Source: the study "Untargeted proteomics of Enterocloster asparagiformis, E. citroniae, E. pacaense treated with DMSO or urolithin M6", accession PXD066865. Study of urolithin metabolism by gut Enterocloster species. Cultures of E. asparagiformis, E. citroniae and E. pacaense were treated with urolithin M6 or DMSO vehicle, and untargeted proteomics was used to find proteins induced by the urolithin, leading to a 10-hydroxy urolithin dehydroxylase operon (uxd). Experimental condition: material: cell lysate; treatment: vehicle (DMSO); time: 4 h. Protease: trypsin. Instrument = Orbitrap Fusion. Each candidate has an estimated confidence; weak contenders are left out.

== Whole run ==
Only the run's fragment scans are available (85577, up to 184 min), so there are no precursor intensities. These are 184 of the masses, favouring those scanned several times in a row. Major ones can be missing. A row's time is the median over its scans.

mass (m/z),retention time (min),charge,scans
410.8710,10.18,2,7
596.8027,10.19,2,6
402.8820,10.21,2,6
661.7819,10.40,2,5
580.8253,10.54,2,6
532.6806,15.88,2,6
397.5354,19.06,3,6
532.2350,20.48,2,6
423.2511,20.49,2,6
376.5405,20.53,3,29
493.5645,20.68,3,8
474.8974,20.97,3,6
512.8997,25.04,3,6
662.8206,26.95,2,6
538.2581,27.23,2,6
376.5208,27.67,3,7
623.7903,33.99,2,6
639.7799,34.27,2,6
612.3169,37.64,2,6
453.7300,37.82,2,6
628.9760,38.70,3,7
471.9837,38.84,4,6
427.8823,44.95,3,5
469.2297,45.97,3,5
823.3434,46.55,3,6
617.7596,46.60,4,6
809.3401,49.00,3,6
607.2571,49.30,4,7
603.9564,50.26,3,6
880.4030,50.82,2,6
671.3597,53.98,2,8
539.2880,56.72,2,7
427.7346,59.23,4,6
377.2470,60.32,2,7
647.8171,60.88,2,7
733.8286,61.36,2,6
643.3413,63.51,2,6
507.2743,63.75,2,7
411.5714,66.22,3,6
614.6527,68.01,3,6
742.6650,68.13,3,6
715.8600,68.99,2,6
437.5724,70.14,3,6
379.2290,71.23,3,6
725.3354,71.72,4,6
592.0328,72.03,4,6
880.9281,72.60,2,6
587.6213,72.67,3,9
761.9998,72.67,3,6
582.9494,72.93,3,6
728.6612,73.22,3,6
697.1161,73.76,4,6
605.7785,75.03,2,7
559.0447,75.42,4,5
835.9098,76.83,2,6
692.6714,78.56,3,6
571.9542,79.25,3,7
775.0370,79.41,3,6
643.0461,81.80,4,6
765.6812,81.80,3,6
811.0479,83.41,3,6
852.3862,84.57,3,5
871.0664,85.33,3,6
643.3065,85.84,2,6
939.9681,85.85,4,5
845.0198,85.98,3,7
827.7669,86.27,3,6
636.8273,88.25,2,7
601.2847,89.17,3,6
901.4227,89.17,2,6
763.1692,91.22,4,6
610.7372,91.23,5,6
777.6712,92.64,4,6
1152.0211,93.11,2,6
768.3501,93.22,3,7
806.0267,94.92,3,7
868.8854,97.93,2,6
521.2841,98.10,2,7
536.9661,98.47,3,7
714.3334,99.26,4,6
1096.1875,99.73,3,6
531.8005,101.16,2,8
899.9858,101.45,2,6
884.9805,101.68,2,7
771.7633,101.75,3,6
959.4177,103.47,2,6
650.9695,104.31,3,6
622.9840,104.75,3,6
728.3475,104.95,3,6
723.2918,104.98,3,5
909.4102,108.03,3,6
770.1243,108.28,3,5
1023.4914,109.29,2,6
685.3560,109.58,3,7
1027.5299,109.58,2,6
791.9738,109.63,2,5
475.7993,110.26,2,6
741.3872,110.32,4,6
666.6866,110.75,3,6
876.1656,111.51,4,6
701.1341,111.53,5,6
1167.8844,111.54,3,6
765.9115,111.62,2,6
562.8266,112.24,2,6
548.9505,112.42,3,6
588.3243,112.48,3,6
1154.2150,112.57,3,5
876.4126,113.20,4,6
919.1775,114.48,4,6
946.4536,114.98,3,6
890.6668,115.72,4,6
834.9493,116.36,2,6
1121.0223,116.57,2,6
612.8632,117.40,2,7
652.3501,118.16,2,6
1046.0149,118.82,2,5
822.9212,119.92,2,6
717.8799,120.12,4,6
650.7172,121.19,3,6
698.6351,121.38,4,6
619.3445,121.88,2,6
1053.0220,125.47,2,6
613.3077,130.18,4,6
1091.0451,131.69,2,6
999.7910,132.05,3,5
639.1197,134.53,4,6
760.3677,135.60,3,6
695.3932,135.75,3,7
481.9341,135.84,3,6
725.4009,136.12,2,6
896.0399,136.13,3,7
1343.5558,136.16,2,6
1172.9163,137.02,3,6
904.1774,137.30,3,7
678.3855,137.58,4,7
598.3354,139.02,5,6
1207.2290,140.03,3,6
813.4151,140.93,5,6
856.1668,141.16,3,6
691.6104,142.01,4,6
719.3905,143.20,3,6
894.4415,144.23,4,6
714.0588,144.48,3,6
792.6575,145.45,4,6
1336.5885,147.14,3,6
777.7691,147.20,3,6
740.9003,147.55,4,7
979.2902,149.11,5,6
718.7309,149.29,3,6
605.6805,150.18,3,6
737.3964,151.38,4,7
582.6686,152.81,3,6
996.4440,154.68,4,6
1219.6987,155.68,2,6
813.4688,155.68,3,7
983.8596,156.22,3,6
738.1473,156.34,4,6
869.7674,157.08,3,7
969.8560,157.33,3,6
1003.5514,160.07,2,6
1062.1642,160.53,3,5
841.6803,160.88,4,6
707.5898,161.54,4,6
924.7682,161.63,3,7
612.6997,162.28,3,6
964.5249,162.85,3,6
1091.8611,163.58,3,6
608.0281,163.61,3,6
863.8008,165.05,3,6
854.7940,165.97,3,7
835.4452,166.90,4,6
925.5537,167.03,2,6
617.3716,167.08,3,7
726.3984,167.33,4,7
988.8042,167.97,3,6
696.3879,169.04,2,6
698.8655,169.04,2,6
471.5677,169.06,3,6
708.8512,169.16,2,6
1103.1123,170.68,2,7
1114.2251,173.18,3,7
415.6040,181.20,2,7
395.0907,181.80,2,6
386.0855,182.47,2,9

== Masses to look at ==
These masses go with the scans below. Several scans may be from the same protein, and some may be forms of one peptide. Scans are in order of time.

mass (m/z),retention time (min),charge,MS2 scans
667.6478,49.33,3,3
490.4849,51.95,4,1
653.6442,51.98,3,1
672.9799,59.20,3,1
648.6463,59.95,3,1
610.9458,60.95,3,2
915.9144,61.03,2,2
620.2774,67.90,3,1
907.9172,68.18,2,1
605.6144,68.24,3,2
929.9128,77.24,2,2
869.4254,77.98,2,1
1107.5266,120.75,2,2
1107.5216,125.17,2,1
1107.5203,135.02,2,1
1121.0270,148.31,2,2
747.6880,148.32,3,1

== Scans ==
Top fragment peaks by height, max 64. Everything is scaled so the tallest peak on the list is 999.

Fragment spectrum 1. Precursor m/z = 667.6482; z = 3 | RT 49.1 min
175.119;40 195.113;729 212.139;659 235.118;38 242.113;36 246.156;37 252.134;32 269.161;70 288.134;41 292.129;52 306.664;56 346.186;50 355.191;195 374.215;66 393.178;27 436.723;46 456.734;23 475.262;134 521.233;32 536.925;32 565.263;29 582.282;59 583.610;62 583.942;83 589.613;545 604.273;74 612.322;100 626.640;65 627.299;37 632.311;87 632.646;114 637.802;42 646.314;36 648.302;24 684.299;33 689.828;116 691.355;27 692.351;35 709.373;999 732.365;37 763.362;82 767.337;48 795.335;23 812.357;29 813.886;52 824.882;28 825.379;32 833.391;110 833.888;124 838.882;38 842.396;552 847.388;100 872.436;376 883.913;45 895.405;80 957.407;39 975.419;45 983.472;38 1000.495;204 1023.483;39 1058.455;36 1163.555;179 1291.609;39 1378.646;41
Ranked matches:
* K[+42.0106]M[+15.9949]GTFSQYQYPHTQAR (0.70)
* [+42.0106]-KM[+15.9949]GTFSQYQYPHTQAR (0.20)
Marked peaks (first sequence):
- y1, 175.119
- int PH, 235.118
- y2, 246.156
- int QY, 292.129
- y5 2+, 306.664
- y6-H2O 2+, 346.186
- y6 2+, 355.191
- y3, 374.215
- int GTFS, 393.178
- y7 2+, 436.723
- y4, 475.262
- y9 2+, 582.282
- y5, 612.322
- y10-NH3 2+, 637.802
- y10 2+, 646.314
- y11 2+, 689.828
- y6-NH3, 692.351
- y6, 709.373
- y12 2+, 763.362
- y13 2+, 813.886
- y14-H2O 2+, 833.391
- y14-NH3 2+, 833.888
- y14 2+, 842.396
- y7, 872.436
- y8-NH3, 983.472
- y8, 1000.495
- y9, 1163.555
- y10, 1291.609
- y11, 1378.646

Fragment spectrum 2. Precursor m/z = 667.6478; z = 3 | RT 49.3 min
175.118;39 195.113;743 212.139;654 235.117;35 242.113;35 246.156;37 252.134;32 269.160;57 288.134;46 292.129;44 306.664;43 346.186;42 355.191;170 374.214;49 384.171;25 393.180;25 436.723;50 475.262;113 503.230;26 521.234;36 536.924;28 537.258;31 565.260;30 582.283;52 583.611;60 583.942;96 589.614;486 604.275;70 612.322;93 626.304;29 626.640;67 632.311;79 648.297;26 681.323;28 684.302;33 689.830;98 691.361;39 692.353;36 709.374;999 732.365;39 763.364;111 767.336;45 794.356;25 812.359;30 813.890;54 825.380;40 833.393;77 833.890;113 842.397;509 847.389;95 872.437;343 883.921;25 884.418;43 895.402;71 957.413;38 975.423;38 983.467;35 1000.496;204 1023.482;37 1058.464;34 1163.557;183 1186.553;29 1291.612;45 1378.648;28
Ranked matches:
* K[+42.0106]M[+15.9949]GTFSQYQYPHTQAR (0.75)
* [+42.0106]-KM[+15.9949]GTFSQYQYPHTQAR (0.15)
Marked peaks (first sequence):
- y1, 175.118
- int PH, 235.117
- y2, 246.156
- int QY, 292.129
- y5 2+, 306.664
- y6-H2O 2+, 346.186
- y6 2+, 355.191
- y3, 374.214
- int GTFS, 393.180
- y7 2+, 436.723
- y4, 475.262
- y9 2+, 582.283
- y5, 612.322
- y11 2+, 689.830
- y6-H2O, 691.361
- y6-NH3, 692.353
- y6, 709.374
- y12 2+, 763.364
- y13 2+, 813.890
- y14-H2O 2+, 833.393
- y14-NH3 2+, 833.890
- y14 2+, 842.397
- y7, 872.437
- y8-NH3, 983.467
- y8, 1000.496
- y9, 1163.557
- y10, 1291.612
- y11, 1378.648

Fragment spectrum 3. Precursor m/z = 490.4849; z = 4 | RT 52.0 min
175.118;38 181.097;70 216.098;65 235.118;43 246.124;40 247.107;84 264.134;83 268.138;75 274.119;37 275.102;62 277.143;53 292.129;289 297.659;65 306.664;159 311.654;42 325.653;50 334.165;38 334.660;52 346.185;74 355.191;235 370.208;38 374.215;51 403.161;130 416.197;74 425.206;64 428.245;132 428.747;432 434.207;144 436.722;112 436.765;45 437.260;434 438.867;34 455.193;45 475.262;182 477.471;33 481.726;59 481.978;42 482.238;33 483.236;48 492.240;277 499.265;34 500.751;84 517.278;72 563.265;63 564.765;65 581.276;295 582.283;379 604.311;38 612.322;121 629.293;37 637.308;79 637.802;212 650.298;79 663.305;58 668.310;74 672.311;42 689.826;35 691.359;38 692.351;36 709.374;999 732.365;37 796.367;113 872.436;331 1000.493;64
Ranked matches:
* KM[+15.9949]GTFSQYQYPHTQAR (0.99)
Marked peaks:
- y1, 175.118
- int SQ, 216.098
- int PH, 235.118
- int QY-CO, 264.134
- int QY, 292.129
- y5-H2O 2+, 297.659
- y5 2+, 306.664
- b6-H2O 2+, 325.653
- b6 2+, 334.660
- y6-H2O 2+, 346.185
- y6 2+, 355.191
- b4-CH4SO, 370.208
- y3, 374.215
- b4-H2O, 416.197
- b4, 434.207
- y7 2+, 436.722
- int YQY, 455.193
- y4, 475.262
- y8-NH3 2+, 492.240
- y8 2+, 500.751
- b5-CH4SO, 517.278
- b5-H2O, 563.265
- b5, 581.276
- y9 2+, 582.283
- b6-CH4SO, 604.311
- y5, 612.322
- y10-H2O 2+, 637.308
- y10-NH3 2+, 637.802
- b6-H2O, 650.298
- b6, 668.310
- y11 2+, 689.826
- y6-H2O, 691.359
- y6-NH3, 692.351
- y6, 709.374
- b7-CH4SO, 732.365
- b7, 796.367
- y7, 872.436
- y8, 1000.493

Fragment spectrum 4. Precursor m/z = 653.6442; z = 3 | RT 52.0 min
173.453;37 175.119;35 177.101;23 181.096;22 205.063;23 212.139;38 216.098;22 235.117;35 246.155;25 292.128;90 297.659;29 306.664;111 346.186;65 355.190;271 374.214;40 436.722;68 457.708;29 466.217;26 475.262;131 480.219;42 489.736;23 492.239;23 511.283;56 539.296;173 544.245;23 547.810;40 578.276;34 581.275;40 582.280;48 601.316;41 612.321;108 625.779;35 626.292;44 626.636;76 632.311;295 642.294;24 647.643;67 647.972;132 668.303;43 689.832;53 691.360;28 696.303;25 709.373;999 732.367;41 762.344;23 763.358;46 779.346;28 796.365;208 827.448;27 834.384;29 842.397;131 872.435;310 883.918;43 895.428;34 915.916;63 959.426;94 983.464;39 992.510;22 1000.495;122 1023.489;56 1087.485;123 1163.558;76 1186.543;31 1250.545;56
The same neutral mass as scan 3, in a different charge state and at about the same time. The peaks in common include scan 3's y5 2+, y6, y6 2+, y7, y7 2+, y8, y9 2+ and y11 2+.
Ranked matches:
* KM[+15.9949]GTFSQYQYPHTQAR (0.99)
Marked peaks:
- y1, 175.119
- int M[+15.9949]G, 205.063
- b2-CH4SO, 212.139
- int SQ, 216.098
- int PH, 235.117
- y2, 246.155
- int QY, 292.128
- y5-H2O 2+, 297.659
- y5 2+, 306.664
- y6-H2O 2+, 346.186
- y6 2+, 355.190
- y3, 374.214
- y7 2+, 436.722
- y4, 475.262
- b8 2+, 480.219
- y8-NH3 2+, 492.239
- b9 2+, 544.245
- b5, 581.275
- y9 2+, 582.280
- y5, 612.321
- b10 2+, 625.779
- precursor-CH4SO 3+, 632.311
- precursor-H2O 3+, 647.643
- precursor-NH3 3+, 647.972
- b6, 668.303
- y11 2+, 689.832
- y6-H2O, 691.360
- y6, 709.373
- b7-CH4SO, 732.367
- y12 2+, 763.358
- b7-NH3, 779.346
- b7, 796.365
- y14 2+, 842.397
- y7, 872.435
- y15-CH4SO 2+, 883.918
- b8-CH4SO, 895.428
- y15 2+, 915.916
- b8, 959.426
- y8-NH3, 983.464
- y8, 1000.495
- b9-CH4SO, 1023.489
- b9, 1087.485
- y9, 1163.558
- b10, 1250.545

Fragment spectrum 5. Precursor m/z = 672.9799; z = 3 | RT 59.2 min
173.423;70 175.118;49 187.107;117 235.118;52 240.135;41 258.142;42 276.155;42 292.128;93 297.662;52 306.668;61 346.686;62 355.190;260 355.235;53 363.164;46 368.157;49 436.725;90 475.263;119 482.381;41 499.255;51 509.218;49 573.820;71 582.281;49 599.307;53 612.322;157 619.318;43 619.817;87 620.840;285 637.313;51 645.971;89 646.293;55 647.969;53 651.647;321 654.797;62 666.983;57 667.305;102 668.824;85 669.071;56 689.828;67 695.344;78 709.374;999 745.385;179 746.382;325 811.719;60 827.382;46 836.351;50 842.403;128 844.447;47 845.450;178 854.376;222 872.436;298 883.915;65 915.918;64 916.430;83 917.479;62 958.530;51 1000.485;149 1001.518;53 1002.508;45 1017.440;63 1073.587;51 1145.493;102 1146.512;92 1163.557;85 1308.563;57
Relative to scan 4, this peptide measures about 58.01 Da heavier. The peaks in common include that scan's y7, y7 2+, y8, y9, y9 2+, y11 2+, y14 2+ and y15 2+. Moved by the same mass, divided by the ion's charge: that scan's b7 to 854.376, b8 to 1017.440, b8 2+ to 509.218, b9 to 1145.493, b10 to 1308.563.
Ranked matches:
* K[+58.0055]M[+15.9949]GTFSQYQYPHTQAR (0.75)
* anything else (0.25)
Marked peaks:
- y1, 175.118
- int PH, 235.118
- int QY, 292.128
- y5-H2O 2+, 297.662
- y5 2+, 306.668
- y6 2+, 355.190
- a3, 363.164
- y7 2+, 436.725
- y4, 475.263
- b8 2+, 509.218
- y9 2+, 582.281
- y5, 612.322
- y10-H2O 2+, 637.313
- precursor-CH4SO 3+, 651.647
- precursor-H2O 3+, 666.983
- precursor-NH3 3+, 667.305
- y11 2+, 689.828
- y6, 709.374
- b7-H2O, 836.351
- y14 2+, 842.403
- b7, 854.376
- y7, 872.436
- y15-CH4SO 2+, 883.915
- y15 2+, 915.918
- y8, 1000.485
- b8, 1017.440
- b9, 1145.493
- y9-NH3, 1146.512
- y9, 1163.557
- b10, 1308.563

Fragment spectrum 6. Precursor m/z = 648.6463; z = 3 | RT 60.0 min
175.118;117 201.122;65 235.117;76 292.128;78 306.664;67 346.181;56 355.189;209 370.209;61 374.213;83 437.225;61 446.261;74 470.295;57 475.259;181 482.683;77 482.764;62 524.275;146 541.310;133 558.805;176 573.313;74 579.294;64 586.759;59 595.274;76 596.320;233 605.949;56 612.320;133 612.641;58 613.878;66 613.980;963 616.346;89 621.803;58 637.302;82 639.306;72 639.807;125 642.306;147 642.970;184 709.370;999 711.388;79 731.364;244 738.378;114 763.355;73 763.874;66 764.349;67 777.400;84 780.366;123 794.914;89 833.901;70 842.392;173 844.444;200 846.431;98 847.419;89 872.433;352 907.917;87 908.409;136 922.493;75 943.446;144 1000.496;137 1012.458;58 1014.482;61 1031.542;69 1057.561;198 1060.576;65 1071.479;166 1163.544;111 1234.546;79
Ranked matches:
* KMGTFSQYQYPHTQAR with an M+1 precursor (0.99)
Marked peaks:
- y1, 175.118
- int PH, 235.117
- int QY, 292.128
- y5 2+, 306.664
- y6-H2O 2+, 346.181
- y6 2+, 355.189
- y3, 374.213
- y4, 475.259
- y5, 612.320
- y10-H2O 2+, 637.302
- precursor-H2O 3+, 642.306
- y6, 709.370
- y12 2+, 763.355
- b7, 780.366
- y14 2+, 842.392
- y7, 872.433
- y15 2+, 907.917
- y8, 1000.496
- b9, 1071.479
- y9, 1163.544
- b10, 1234.546

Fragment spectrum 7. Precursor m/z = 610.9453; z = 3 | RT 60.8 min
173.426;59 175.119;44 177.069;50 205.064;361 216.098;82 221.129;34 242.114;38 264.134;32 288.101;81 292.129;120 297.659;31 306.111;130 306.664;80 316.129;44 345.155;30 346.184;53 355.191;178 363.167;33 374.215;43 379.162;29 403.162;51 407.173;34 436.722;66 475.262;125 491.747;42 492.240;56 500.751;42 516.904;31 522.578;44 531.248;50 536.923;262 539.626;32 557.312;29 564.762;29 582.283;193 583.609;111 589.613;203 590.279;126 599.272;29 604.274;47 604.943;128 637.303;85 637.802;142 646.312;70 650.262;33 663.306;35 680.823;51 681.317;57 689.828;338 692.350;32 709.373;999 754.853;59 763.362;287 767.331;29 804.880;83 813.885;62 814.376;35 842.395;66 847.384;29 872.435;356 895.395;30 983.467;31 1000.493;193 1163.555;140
Relative to scan 3, this peptide measures about 128.10 Da lighter. The peaks in common include that scan's y6, y6 2+, y7, y7 2+, y8, y8 2+, y9 2+ and y11 2+. Moved by the same mass: that scan's b4 to 306.111 (b3 here).
Ranked matches:
* M[+15.9949]GTFSQYQYPHTQAR (0.99)
Marked peaks:
- y1, 175.119
- a2, 177.069
- b2, 205.064
- int SQ, 216.098
- b3-CH4SO, 242.114
- int QY-CO, 264.134
- b3-H2O, 288.101
- int QY, 292.129
- y5-H2O 2+, 297.659
- b3, 306.111
- y5 2+, 306.664
- int FSQ-H2O, 345.155
- y6-H2O 2+, 346.184
- y6 2+, 355.191
- int FSQ, 363.167
- y3, 374.215
- int SQY, 379.162
- y7 2+, 436.722
- y4, 475.262
- y8-H2O 2+, 491.747
- y8-NH3 2+, 492.240
- y8 2+, 500.751
- y9 2+, 582.283
- precursor-CH4SO 3+, 589.613
- b6-CH4SO, 604.274
- precursor-H2O 3+, 604.943
- y10-H2O 2+, 637.303
- y10-NH3 2+, 637.802
- y10 2+, 646.312
- b6-H2O, 650.262
- y11-H2O 2+, 680.823
- y11-NH3 2+, 681.317
- y11 2+, 689.828
- y6-NH3, 692.350
- y6, 709.373
- y12-NH3 2+, 754.853
- y12 2+, 763.362
- b7-CH4SO, 767.331
- y13-H2O 2+, 804.880
- y13 2+, 813.885
- y14 2+, 842.395
- y7, 872.435
- b8-CH4SO, 895.395
- y8-NH3, 983.467
- y8, 1000.493
- y9, 1163.555

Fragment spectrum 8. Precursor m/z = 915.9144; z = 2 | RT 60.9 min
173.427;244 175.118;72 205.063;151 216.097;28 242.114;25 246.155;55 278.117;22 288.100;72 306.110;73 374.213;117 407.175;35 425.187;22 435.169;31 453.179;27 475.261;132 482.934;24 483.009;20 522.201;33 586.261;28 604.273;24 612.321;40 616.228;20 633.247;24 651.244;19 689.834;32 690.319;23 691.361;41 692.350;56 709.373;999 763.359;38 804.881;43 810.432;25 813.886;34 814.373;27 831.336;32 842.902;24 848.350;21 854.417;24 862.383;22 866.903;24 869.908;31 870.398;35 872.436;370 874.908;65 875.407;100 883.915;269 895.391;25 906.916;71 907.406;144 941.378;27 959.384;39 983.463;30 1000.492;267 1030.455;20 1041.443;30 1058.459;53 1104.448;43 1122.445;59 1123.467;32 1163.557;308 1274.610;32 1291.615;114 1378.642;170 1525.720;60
The same neutral mass as scan 7, at another charge and at about the same time. Shared peaks include that scan's y4, y6, y7, y8, y9, y11 2+, y12 2+ and y13 2+.
Ranked matches:
* M[+15.9949]GTFSQYQYPHTQAR (0.99)
Marked peaks:
- y1, 175.118
- b2, 205.063
- int SQ, 216.097
- b3-CH4SO, 242.114
- y2, 246.155
- a3, 278.117
- b3-H2O, 288.100
- b3, 306.110
- y3, 374.213
- a4, 425.187
- b4-H2O, 435.169
- b4, 453.179
- y4, 475.261
- b5-H2O, 522.201
- b6-CH4SO, 604.273
- y5, 612.321
- b6-NH3, 651.244
- y11 2+, 689.834
- y6-H2O, 691.361
- y6-NH3, 692.350
- y6, 709.373
- y12 2+, 763.359
- y13-H2O 2+, 804.881
- y13 2+, 813.886
- b7, 831.336
- y7-H2O, 854.417
- y7, 872.436
- precursor-CH4SO 2+, 883.915
- b8-CH4SO, 895.391
- precursor-H2O 2+, 906.916
- precursor-NH3 2+, 907.406
- b8-H2O, 941.378
- b8, 959.384
- y8-NH3, 983.463
- y8, 1000.492
- b9-CH4SO, 1058.459
- b9-H2O, 1104.448
- b9, 1122.445
- y9, 1163.557
- y10, 1291.615
- y11, 1378.642
- y12, 1525.720

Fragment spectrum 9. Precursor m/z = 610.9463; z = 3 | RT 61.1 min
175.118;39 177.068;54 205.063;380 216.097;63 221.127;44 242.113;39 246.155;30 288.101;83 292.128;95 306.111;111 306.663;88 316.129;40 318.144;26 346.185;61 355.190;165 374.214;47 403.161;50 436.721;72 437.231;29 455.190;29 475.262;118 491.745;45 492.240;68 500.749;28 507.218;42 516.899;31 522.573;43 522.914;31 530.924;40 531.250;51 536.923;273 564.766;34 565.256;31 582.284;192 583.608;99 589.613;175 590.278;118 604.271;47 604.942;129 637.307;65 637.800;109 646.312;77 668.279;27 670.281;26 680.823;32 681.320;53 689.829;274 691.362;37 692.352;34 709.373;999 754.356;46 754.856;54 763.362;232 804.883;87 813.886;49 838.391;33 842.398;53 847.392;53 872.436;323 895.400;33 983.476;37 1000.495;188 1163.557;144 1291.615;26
The same neutral mass as scan 8, at another charge and at about the same time. The peaks in common include that scan's y6, y7, y8, y9, y10, y11 2+, y12 2+ and y13 2+.
Ranked matches:
* M[+15.9949]GTFSQYQYPHTQAR (0.99)
Marked peaks:
- y1, 175.118
- a2, 177.068
- b2, 205.063
- int SQ, 216.097
- b3-CH4SO, 242.113
- y2, 246.155
- b3-H2O, 288.101
- int QY, 292.128
- b3, 306.111
- y5 2+, 306.663
- y6-H2O 2+, 346.185
- y6 2+, 355.190
- y3, 374.214
- y7 2+, 436.721
- int YQY, 455.190
- y4, 475.262
- y8-H2O 2+, 491.745
- y8-NH3 2+, 492.240
- y8 2+, 500.749
- int SQYQ, 507.218
- y9 2+, 582.284
- precursor-CH4SO 3+, 589.613
- b6-CH4SO, 604.271
- precursor-H2O 3+, 604.942
- y10-H2O 2+, 637.307
- y10-NH3 2+, 637.800
- y10 2+, 646.312
- y11-H2O 2+, 680.823
- y11-NH3 2+, 681.320
- y11 2+, 689.829
- y6-H2O, 691.362
- y6-NH3, 692.352
- y6, 709.373
- y12-H2O 2+, 754.356
- y12-H2O 2+ M+1, 754.856
- y12 2+, 763.362
- y13-H2O 2+, 804.883
- y13 2+, 813.886
- y14 2+, 842.398
- y7, 872.436
- y8-NH3, 983.476
- y8, 1000.495
- y9, 1163.557
- y10, 1291.615

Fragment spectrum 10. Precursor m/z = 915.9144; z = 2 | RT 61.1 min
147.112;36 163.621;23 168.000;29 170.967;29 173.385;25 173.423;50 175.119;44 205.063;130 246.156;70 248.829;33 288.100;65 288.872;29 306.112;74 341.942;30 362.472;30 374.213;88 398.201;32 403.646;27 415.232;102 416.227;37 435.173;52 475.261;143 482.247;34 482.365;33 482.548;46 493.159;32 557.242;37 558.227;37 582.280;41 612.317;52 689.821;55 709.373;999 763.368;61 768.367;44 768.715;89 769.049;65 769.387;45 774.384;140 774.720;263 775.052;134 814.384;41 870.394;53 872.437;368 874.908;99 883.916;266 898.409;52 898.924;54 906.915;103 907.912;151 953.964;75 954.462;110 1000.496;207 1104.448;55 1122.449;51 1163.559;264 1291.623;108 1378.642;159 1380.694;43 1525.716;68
Same precursor as scan 8 and at about the same time. Recurring here: that scan's y7, y8, y9, y10, y11, y11 2+, y12 and y12 2+.
Ranked matches:
* M[+15.9949]GTFSQYQYPHTQAR (0.99)
Marked peaks:
- y1, 175.119
- b2, 205.063
- y2, 246.156
- b3-H2O, 288.100
- b3, 306.112
- y3, 374.213
- b4-H2O, 435.173
- y4, 475.261
- y9 2+, 582.280
- y5, 612.317
- y11 2+, 689.821
- y6, 709.373
- y12 2+, 763.368
- y7, 872.437
- precursor-CH4SO 2+, 883.916
- precursor-H2O 2+, 906.915
- y8, 1000.496
- b9-H2O, 1104.448
- b9, 1122.449
- y9, 1163.559
- y10, 1291.623
- y11, 1378.642
- y12, 1525.716

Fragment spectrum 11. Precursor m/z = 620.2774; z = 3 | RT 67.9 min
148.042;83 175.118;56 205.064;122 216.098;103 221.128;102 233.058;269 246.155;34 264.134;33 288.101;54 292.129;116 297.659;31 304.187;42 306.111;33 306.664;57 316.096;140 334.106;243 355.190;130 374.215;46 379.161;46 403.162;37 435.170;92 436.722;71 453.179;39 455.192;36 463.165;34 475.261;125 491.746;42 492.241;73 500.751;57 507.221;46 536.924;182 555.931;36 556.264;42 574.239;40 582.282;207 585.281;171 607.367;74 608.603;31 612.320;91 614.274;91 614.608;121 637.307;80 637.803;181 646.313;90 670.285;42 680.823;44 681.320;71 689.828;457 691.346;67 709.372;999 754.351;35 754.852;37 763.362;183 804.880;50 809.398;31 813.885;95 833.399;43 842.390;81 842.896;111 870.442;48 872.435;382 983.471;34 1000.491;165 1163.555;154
Compared with scan 9, this peptide measures about 27.99 Da heavier. Recurring here: scan 9's y8 2+, y9, y9 2+, y10 2+, y11 2+, y12 2+, y13 2+ and y14 2+. Moved by the same mass: scan 9's b2 to 233.058, b3 to 334.106.
Ranked matches:
* [+27.9949]-M[+15.9949]GTFSQYQYPHTQAR (0.90)
Marked peaks:
- a1, 148.042
- y1, 175.118
- a2, 205.064
- int SQ, 216.098
- b2, 233.058
- y2, 246.155
- int QY-CO, 264.134
- int QY, 292.129
- y5-H2O 2+, 297.659
- a3, 306.111
- y5 2+, 306.664
- b3-H2O, 316.096
- b3, 334.106
- y6 2+, 355.190
- y3, 374.215
- int SQY, 379.161
- y7 2+, 436.722
- int YQY, 455.192
- b4-H2O, 463.165
- y4, 475.261
- y8-H2O 2+, 491.746
- y8-NH3 2+, 492.241
- y8 2+, 500.751
- int SQYQ, 507.221
- y9 2+, 582.282
- y5, 612.320
- precursor-H2O 3+, 614.274
- precursor-H2O 3+ M+1, 614.608
- y10-H2O 2+, 637.307
- y10-NH3 2+, 637.803
- y10 2+, 646.313
- y11-H2O 2+, 680.823
- y11-NH3 2+, 681.320
- y11 2+, 689.828
- y6, 709.372
- y12-H2O 2+, 754.351
- y12-NH3 2+, 754.852
- y12 2+, 763.362
- y13-H2O 2+, 804.880
- y13 2+, 813.885
- y14 2+, 842.390
- y14 2+ M+1, 842.896
- y7, 872.435
- y8-NH3, 983.471
- y8, 1000.491
- y9, 1163.555

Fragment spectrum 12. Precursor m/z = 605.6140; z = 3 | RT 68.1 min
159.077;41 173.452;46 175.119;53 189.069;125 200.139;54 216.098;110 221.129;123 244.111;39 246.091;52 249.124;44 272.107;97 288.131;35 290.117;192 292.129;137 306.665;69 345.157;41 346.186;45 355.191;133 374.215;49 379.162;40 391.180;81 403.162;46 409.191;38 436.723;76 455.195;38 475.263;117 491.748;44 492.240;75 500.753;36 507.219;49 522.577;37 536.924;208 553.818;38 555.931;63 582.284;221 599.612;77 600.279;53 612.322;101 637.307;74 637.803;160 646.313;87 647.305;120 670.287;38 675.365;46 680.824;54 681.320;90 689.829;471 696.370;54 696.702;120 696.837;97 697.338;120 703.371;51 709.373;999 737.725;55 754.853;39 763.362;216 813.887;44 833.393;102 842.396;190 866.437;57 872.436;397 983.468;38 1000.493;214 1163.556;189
Compared with scan 7, the neutral mass is about 15.99 Da lighter. Recurring here: scan 7's y8 2+, y9, y9 2+, y10 2+, y11 2+, y12 2+, y13 2+ and y14 2+. Shifted by that mass: scan 7's b2 to 189.069, b3 to 290.117.
Ranked matches:
* MGTFSQYQYPHTQAR (0.99)
Marked peaks:
- int GT, 159.077
- y1, 175.119
- b2, 189.069
- int SQ, 216.098
- int TF-CO, 221.129
- int TF, 249.124
- b3-H2O, 272.107
- b3, 290.117
- int QY, 292.129
- y5 2+, 306.665
- y6-H2O 2+, 346.186
- y6 2+, 355.191
- y3, 374.215
- int SQY, 379.162
- y7 2+, 436.723
- int YQY, 455.195
- y4, 475.263
- y8-H2O 2+, 491.748
- y8-NH3 2+, 492.240
- y8 2+, 500.753
- int SQYQ, 507.219
- y9 2+, 582.284
- precursor-H2O 3+, 599.612
- y5, 612.322
- y10-H2O 2+, 637.307
- y10-NH3 2+, 637.803
- y10 2+, 646.313
- y11-H2O 2+, 680.824
- y11-NH3 2+, 681.320
- y11 2+, 689.829
- y6, 709.373
- y12-NH3 2+, 754.853
- y12 2+, 763.362
- y13 2+, 813.887
- y14-H2O 2+, 833.393
- y14 2+, 842.396
- y7, 872.436
- y8-NH3, 983.468
- y8, 1000.493
- y9, 1163.556

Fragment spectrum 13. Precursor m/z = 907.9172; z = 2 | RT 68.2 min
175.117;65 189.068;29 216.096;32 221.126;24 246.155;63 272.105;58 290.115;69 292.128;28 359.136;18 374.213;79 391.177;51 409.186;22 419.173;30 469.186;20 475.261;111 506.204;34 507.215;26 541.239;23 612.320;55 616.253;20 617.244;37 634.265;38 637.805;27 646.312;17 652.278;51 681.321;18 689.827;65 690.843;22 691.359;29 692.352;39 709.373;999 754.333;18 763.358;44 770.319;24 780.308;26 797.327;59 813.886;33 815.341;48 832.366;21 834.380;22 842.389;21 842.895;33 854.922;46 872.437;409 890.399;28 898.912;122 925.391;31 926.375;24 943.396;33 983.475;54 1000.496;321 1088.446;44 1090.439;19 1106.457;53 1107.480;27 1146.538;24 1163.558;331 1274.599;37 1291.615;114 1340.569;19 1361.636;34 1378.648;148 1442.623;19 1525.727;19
Same neutral mass as scan 12, in a different charge state and at about the same time. Recurring here: that scan's y7, y8, y9, y10 2+, y11 2+, y12 2+, y13 2+ and y14 2+.
Ranked matches:
* MGTFSQYQYPHTQAR (0.99)
Marked peaks:
- y1, 175.117
- b2, 189.068
- int SQ, 216.096
- y2, 246.155
- b3-H2O, 272.105
- b3, 290.115
- int QY, 292.128
- y3, 374.213
- b4-H2O, 419.173
- y4, 475.261
- b5-H2O, 506.204
- int SQYQ, 507.215
- y5, 612.320
- b6-H2O, 634.265
- y10-NH3 2+, 637.805
- y10 2+, 646.312
- b6, 652.278
- y11 2+, 689.827
- y6-H2O, 691.359
- y6-NH3, 692.352
- y6, 709.373
- y12 2+, 763.358
- b7-H2O, 797.327
- y13 2+, 813.886
- b7, 815.341
- y14 2+, 842.389
- y14 2+ M+1, 842.895
- y7, 872.437
- precursor-H2O 2+, 898.912
- b8-H2O, 925.391
- b8-NH3, 926.375
- b8, 943.396
- y8-NH3, 983.475
- y8, 1000.496
- b9-H2O, 1088.446
- b9, 1106.457
- y9-NH3, 1146.538
- y9, 1163.558
- y10-NH3, 1274.599
- y10, 1291.615
- b11, 1340.569
- y11, 1378.648
- y12, 1525.727

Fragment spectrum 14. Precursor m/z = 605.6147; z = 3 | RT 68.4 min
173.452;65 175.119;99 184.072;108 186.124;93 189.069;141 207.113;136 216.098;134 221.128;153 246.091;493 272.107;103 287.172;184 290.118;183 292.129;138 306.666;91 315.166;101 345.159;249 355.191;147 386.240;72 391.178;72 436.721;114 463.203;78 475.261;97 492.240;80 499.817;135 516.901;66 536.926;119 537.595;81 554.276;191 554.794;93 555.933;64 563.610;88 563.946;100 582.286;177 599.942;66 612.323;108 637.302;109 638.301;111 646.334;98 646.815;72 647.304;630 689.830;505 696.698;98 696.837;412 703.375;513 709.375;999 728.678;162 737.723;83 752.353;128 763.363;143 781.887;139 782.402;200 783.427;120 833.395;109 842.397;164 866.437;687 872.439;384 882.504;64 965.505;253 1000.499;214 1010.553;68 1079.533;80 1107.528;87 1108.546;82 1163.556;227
The same precursor as scan 12 and at about the same time. Recurring here: scan 12's y7, y7 2+, y8, y9, y9 2+, y11 2+, y12 2+ and y14 2+.
Ranked matches:
* MGTFSQYQYPHTQAR (0.99)
Marked peaks:
- y1, 175.119
- b2, 189.069
- b3-H2O, 272.107
- b3, 290.118
- y5 2+, 306.666
- y6 2+, 355.191
- y7 2+, 436.721
- y4, 475.261
- y8-NH3 2+, 492.240
- y9 2+, 582.286
- precursor-NH3 3+, 599.942
- y5, 612.323
- y10-H2O 2+, 637.302
- y11 2+, 689.830
- y6, 709.375
- y12 2+, 763.363
- y14-H2O 2+, 833.395
- y14 2+, 842.397
- y7, 872.439
- y8, 1000.499
- y9, 1163.556

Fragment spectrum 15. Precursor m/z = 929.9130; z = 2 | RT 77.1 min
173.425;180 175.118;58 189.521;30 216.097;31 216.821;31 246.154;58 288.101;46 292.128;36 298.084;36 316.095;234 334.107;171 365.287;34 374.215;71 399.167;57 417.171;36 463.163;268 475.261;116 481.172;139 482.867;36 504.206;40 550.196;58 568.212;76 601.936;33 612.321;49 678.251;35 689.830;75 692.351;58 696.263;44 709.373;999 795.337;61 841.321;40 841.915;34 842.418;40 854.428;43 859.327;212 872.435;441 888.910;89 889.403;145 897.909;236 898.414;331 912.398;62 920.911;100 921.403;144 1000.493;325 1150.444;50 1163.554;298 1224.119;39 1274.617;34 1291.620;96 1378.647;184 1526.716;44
The same neutral mass as scan 11, at another charge, but 9 min later. Recurring here: that scan's y3, y4, y5, y6, y7, y8, y9 and y11 2+.
Ranked matches:
* [+27.9949]-M[+15.9949]GTFSQYQYPHTQAR (0.80)
* M[+15.9949]GT[+27.9949]FSQYQYPHTQAR (0.10)
* anything else (0.10)
Marked peaks (first sequence):
- y1, 175.118
- int SQ, 216.097
- y2, 246.154
- int QY, 292.128
- b3-H2O, 316.095
- b3, 334.107
- y3, 374.215
- b4-H2O, 463.163
- y4, 475.261
- b4, 481.172
- b5-CH4SO, 504.206
- b5-H2O, 550.196
- b5, 568.212
- y5, 612.321
- b6-H2O, 678.251
- y11 2+, 689.830
- y6-NH3, 692.351
- b6, 696.263
- y6, 709.373
- b7-H2O, 841.321
- y7-H2O, 854.428
- b7, 859.327
- y7, 872.435
- precursor-CH4SO 2+, 897.909
- precursor-CH4SO 2+ M+1, 898.414
- precursor-H2O 2+, 920.911
- precursor-NH3 2+, 921.403
- y8, 1000.493
- b9, 1150.444
- y9, 1163.554
- y10, 1291.620
- y11, 1378.647

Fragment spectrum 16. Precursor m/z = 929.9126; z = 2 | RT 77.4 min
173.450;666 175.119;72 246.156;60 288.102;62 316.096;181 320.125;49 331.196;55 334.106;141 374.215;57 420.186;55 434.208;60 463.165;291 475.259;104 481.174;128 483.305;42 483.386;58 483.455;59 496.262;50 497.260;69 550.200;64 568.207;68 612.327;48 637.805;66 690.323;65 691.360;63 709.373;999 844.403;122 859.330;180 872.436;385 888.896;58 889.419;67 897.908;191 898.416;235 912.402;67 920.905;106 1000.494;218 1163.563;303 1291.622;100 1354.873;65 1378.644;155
The same neutral mass as scan 11, in a different charge state, but 9 min later. The peaks in common include scan 11's y2, y3, y4, y5, y6, y7, y8 and y9.
Ranked matches:
* [+27.9949]-M[+15.9949]GTFSQYQYPHTQAR (0.85)
* anything else (0.15)
Marked peaks:
- y1, 175.119
- y2, 246.156
- b3-H2O, 316.096
- b3, 334.106
- y3, 374.215
- int QYQ, 420.186
- b4-H2O, 463.165
- y4, 475.259
- b4, 481.174
- b5-H2O, 550.200
- b5, 568.207
- y5, 612.327
- y10-NH3 2+, 637.805
- y6-H2O, 691.360
- y6, 709.373
- b7, 859.330
- y7, 872.436
- precursor-CH4SO 2+, 897.908
- precursor-CH4SO 2+ M+1, 898.416
- precursor-H2O 2+, 920.905
- y8, 1000.494
- y9, 1163.563
- y10, 1291.622
- y11, 1378.644

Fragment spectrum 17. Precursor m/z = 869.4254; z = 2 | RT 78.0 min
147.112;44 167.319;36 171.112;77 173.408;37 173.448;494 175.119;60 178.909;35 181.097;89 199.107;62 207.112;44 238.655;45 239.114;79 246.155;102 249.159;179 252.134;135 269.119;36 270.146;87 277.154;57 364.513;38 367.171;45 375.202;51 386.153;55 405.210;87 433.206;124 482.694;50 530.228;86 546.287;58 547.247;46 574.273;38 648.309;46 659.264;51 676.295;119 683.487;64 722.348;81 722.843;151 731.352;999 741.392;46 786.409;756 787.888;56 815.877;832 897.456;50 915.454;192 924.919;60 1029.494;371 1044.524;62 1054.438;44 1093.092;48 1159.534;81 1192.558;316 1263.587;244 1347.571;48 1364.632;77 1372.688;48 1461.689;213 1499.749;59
Ranked matches:
* YLPTAYNEPTNVEAR (0.99)
Marked peaks:
- int PT-CO, 171.112
- y1, 175.119
- int PT-H2O, 181.097
- int PT, 199.107
- y2, 246.155
- a2, 249.159
- int PTA-H2O, 252.134
- int PTA, 270.146
- b2, 277.154
- y3, 375.202
- int PTAY, 433.206
- b5, 546.287
- int PTAYN, 547.247
- int PTAYNE, 676.295
- y13-H2O 2+, 722.348
- y13-NH3 2+, 722.843
- y13 2+, 731.352
- y7, 786.409
- y14 2+, 787.888
- y8-H2O, 897.456
- y8, 915.454
- y9, 1029.494
- y10, 1192.558
- y11, 1263.587
- y12, 1364.632
- y13, 1461.689

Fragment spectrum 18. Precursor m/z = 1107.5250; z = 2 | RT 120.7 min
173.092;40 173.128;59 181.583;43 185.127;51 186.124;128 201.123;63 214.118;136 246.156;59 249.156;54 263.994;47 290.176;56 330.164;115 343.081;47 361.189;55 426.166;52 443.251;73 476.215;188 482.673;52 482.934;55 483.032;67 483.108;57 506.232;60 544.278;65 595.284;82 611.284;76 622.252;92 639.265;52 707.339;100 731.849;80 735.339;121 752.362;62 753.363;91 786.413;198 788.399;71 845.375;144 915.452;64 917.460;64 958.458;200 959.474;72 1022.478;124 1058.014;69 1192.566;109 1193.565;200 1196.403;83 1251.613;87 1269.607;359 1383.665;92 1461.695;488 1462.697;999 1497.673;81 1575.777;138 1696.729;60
Compared with scan 17, this peptide measures about 476.20 Da heavier. Shared peaks include scan 17's y2, y7 and y8.
Ranked matches:
* NVFDYLPTAYN[+0.9840]EPTNVEAR (0.85)
* anything else (0.15)
Marked peaks:
- int TA, 173.092
- a2, 186.124
- b2, 214.118
- y2, 246.156
- b3, 361.189
- int FDY, 426.166
- b4, 476.215
- a5, 611.284
- b5-NH3, 622.252
- b5, 639.265
- y13 2+, 731.849
- b6-NH3, 735.339
- b6, 752.362
- y7, 786.413
- y14 2+, 788.399
- y8, 915.452
- y10, 1193.565
- y13, 1462.697
- y14, 1575.777

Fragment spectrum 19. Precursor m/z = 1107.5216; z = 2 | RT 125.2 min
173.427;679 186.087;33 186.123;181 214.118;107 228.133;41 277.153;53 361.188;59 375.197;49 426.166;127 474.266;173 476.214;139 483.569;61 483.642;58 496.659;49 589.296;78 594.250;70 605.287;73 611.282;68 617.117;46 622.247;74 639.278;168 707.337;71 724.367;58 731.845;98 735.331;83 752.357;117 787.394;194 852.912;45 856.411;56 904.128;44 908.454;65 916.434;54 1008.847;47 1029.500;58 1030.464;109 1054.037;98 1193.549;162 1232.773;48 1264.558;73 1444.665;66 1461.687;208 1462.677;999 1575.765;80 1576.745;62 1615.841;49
Same precursor as scan 18, but 4 min later. A modification may sit on another residue here, which would move the fragments between the two sites. Recurring here: that scan's b3, b4, b5, b6, y10, y13, y13 2+ and y14.
Ranked matches:
* NVFDYLPTAYNEPTN[+0.9840]VEAR (0.99)
Marked peaks:
- a2, 186.123
- b2, 214.118
- int YL, 277.153
- b3, 361.188
- y3, 375.197
- int FDY, 426.166
- y4, 474.266
- b4, 476.214
- y5, 589.296
- a5, 611.282
- b5-NH3, 622.247
- b5, 639.278
- a6, 724.367
- y13 2+, 731.845
- b6-NH3, 735.331
- b6, 752.357
- y7, 787.394
- y8, 916.434
- y10, 1193.549
- y13-H2O, 1444.665
- y13, 1462.677
- y14, 1575.765

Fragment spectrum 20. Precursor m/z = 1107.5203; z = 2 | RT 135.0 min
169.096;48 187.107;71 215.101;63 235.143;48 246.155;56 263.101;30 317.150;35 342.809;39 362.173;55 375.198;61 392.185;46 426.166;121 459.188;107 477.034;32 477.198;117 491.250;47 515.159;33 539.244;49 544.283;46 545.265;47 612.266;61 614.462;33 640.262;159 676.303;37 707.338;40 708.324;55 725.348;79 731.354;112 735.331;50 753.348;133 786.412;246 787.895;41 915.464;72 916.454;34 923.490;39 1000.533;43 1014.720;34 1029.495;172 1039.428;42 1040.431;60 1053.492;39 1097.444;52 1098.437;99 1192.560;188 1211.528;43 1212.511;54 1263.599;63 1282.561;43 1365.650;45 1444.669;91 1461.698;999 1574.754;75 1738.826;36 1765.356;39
Same precursor as scan 18, but 14 min later. A modification may sit on another residue here, which would move the fragments between the two sites. Shared peaks include scan 18's y2, y7 and y8.
Ranked matches:
* N[+0.9840]VFDYLPTAYNEPTNVEAR (0.98)
Marked peaks:
- a2, 187.107
- b2, 215.101
- y2, 246.155
- int FD, 263.101
- b3, 362.173
- y3, 375.198
- int DYL, 392.185
- int FDY, 426.166
- b4-H2O, 459.188
- b4, 477.198
- a5, 612.266
- b5, 640.262
- a6, 725.348
- y13 2+, 731.354
- b6-H2O, 735.331
- b6, 753.348
- y7, 786.412
- y14 2+, 787.895
- y8, 915.464
- y9, 1029.495
- y10, 1192.560
- y11, 1263.599
- b11-NH3, 1282.561
- y13-NH3, 1444.669
- y13, 1461.698

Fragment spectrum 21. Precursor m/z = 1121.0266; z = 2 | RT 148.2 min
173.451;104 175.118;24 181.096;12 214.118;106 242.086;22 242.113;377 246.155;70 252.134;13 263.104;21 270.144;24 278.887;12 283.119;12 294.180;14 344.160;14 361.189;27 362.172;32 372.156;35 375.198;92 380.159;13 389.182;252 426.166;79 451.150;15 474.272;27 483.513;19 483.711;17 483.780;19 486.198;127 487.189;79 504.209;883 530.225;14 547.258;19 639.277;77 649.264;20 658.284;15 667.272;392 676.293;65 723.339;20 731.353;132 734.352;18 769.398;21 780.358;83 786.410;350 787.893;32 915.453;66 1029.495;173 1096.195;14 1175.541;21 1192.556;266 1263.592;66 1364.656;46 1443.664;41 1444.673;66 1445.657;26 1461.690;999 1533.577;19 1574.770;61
Relative to scan 18, this peptide measures about 27.00 Da heavier. Shared peaks include that scan's y2, y7 and y8.
Ranked matches:
* [+27.9949]-NVFDYLPTAYNEPTNVEAR (0.85)
* anything else (0.15)
Marked peaks:
- y1, 175.118
- a2, 214.118
- b2, 242.113
- y2, 246.155
- int PTA-H2O, 252.134
- int FD, 263.104
- int PTA, 270.144
- a3, 361.189
- int VFD, 362.172
- b3-NH3, 372.156
- y3, 375.198
- b3, 389.182
- int FDY, 426.166
- b4-H2O, 486.198
- b4, 504.209
- a5, 639.277
- b5-H2O, 649.264
- b5, 667.272
- int PTAYNE, 676.293
- y13 2+, 731.353
- b6, 780.358
- y7, 786.410
- y14 2+, 787.893
- y8, 915.453
- y9, 1029.495
- y10-NH3, 1175.541
- y10, 1192.556
- y11, 1263.592
- y13-NH3, 1444.673
- y13, 1461.690
- y14, 1574.770

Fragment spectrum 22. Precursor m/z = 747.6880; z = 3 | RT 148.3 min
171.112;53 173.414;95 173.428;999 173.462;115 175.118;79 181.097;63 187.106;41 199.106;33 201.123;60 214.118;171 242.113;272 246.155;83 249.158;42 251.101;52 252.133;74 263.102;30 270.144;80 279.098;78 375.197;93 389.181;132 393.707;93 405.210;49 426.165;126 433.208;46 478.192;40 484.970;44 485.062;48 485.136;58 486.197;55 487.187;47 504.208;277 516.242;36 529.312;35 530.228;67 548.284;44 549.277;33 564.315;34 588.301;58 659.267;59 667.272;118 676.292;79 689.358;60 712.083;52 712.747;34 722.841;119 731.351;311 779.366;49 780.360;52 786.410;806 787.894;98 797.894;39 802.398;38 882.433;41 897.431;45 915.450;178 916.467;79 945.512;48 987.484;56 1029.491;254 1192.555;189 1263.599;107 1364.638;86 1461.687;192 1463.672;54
The same neutral mass as scan 21, at another charge and at about the same time. Recurring here: scan 21's y7, y8, y9, y10, y11, y13, y13 2+ and y14 2+.
Ranked matches:
* [+27.9949]-NVFDYLPTAYNEPTNVEAR (0.85)
* anything else (0.15)
Marked peaks:
- int PT-CO, 171.112
- y1, 175.118
- int PT-H2O, 181.097
- int PT, 199.106
- a2, 214.118
- b2, 242.113
- y2, 246.155
- int DY-CO, 251.101
- int PTA-H2O, 252.133
- int FD, 263.102
- int PTA, 270.144
- int DY, 279.098
- y3, 375.197
- b3, 389.181
- y7 2+, 393.707
- int FDY, 426.165
- int PTAY, 433.208
- int AYNE, 478.192
- b4-H2O, 486.197
- b4, 504.208
- y5, 588.301
- b5, 667.272
- int PTAYNE, 676.292
- y6, 689.358
- y13-NH3 2+, 722.841
- y13 2+, 731.351
- b6, 780.360
- y7, 786.410
- y14 2+, 787.894
- y8-H2O, 897.431
- y8, 915.450
- y9, 1029.491
- y10, 1192.555
- y11, 1263.599
- y12, 1364.638
- y13, 1461.687

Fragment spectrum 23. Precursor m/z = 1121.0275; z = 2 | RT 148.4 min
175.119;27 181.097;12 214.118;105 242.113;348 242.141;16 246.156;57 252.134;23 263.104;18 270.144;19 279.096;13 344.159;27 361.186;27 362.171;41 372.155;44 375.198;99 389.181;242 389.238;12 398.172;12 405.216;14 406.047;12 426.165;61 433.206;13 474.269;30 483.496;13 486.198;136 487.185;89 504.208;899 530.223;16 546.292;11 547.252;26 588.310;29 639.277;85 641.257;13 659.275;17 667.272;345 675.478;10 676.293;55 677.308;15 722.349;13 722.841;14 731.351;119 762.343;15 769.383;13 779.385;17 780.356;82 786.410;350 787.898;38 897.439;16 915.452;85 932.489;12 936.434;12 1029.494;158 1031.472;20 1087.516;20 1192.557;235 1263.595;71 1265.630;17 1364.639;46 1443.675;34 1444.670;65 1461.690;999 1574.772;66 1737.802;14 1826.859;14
The same neutral mass as scan 22, in a different charge state and at about the same time. The peaks in common include scan 22's y8, y9, y10, y11, y12, y13, y13 2+ and y14 2+.
Ranked matches:
* [+27.9949]-NVFDYLPTAYNEPTNVEAR (0.80)
* anything else (0.20)
Marked peaks:
- y1, 175.119
- a2, 214.118
- b2, 242.113
- y2, 246.156
- int PTA-H2O, 252.134
- int FD, 263.104
- int PTA, 270.144
- int DY, 279.096
- a3, 361.186
- int VFD, 362.171
- b3-NH3, 372.155
- y3, 375.198
- b3, 389.181
- int FDY, 426.165
- int PTAY, 433.206
- y4, 474.269
- b4-H2O, 486.198
- b4-NH3, 487.185
- b4, 504.208
- int PTAYN, 547.252
- y5, 588.310
- a5, 639.277
- b5, 667.272
- int PTAYNE, 676.293
- y13-H2O 2+, 722.349
- y13-NH3 2+, 722.841
- y13 2+, 731.351
- b6-H2O, 762.343
- y7-NH3, 769.383
- y14-NH3 2+, 779.385
- b6, 780.356
- y7, 786.410
- y14 2+, 787.898
- y8-H2O, 897.439
- y8, 915.452
- y9, 1029.494
- y10, 1192.557
- y11, 1263.595
- y12, 1364.639
- y13-H2O, 1443.675
- y13-NH3, 1444.670
- y13, 1461.690
- y14, 1574.772

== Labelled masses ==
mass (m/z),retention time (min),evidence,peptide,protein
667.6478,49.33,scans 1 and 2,K[+42.0106]M[+15.9949]GTFSQYQYPHTQAR (site uncertain),adhE
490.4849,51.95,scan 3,KM[+15.9949]GTFSQYQYPHTQAR,adhE
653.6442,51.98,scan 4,KM[+15.9949]GTFSQYQYPHTQAR,adhE
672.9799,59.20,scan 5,K[+58.0055]M[+15.9949]GTFSQYQYPHTQAR (uncertain),"adhE, if the peptide is right"
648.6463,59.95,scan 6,KMGTFSQYQYPHTQAR with an M+1 precursor,adhE
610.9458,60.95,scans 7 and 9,M[+15.9949]GTFSQYQYPHTQAR,adhE
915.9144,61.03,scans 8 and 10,M[+15.9949]GTFSQYQYPHTQAR,adhE
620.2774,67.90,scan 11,[+27.9949]-M[+15.9949]GTFSQYQYPHTQAR,adhE
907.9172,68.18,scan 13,MGTFSQYQYPHTQAR,adhE
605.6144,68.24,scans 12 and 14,MGTFSQYQYPHTQAR,adhE
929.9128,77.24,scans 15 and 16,[+27.9949]-M[+15.9949]GTFSQYQYPHTQAR,adhE
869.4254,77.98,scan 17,YLPTAYNEPTNVEAR,adhE
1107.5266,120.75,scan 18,NVFDYLPTAYN[+0.9840]EPTNVEAR,adhE
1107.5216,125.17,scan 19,NVFDYLPTAYNEPTN[+0.9840]VEAR,adhE
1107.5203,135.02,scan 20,N[+0.9840]VFDYLPTAYNEPTNVEAR,adhE
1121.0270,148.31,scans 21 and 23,[+27.9949]-NVFDYLPTAYNEPTNVEAR,adhE
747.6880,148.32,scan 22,[+27.9949]-NVFDYLPTAYNEPTNVEAR,adhE

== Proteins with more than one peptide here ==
- Scans 1, 2, 3, 4, 6, 7, 8, 9, 10, 11, 12, 13, 14, 15, 16, 17, 18, 19, 20, 21 and 22: 4 peptides of Aldehyde-alcohol dehydrogenase (adhE, A0ABV1D561, Enterocloster hominis). These scans cover residues 689-707 and 766-781 of its 870 residues. Scans 5 and 23 may belong here too.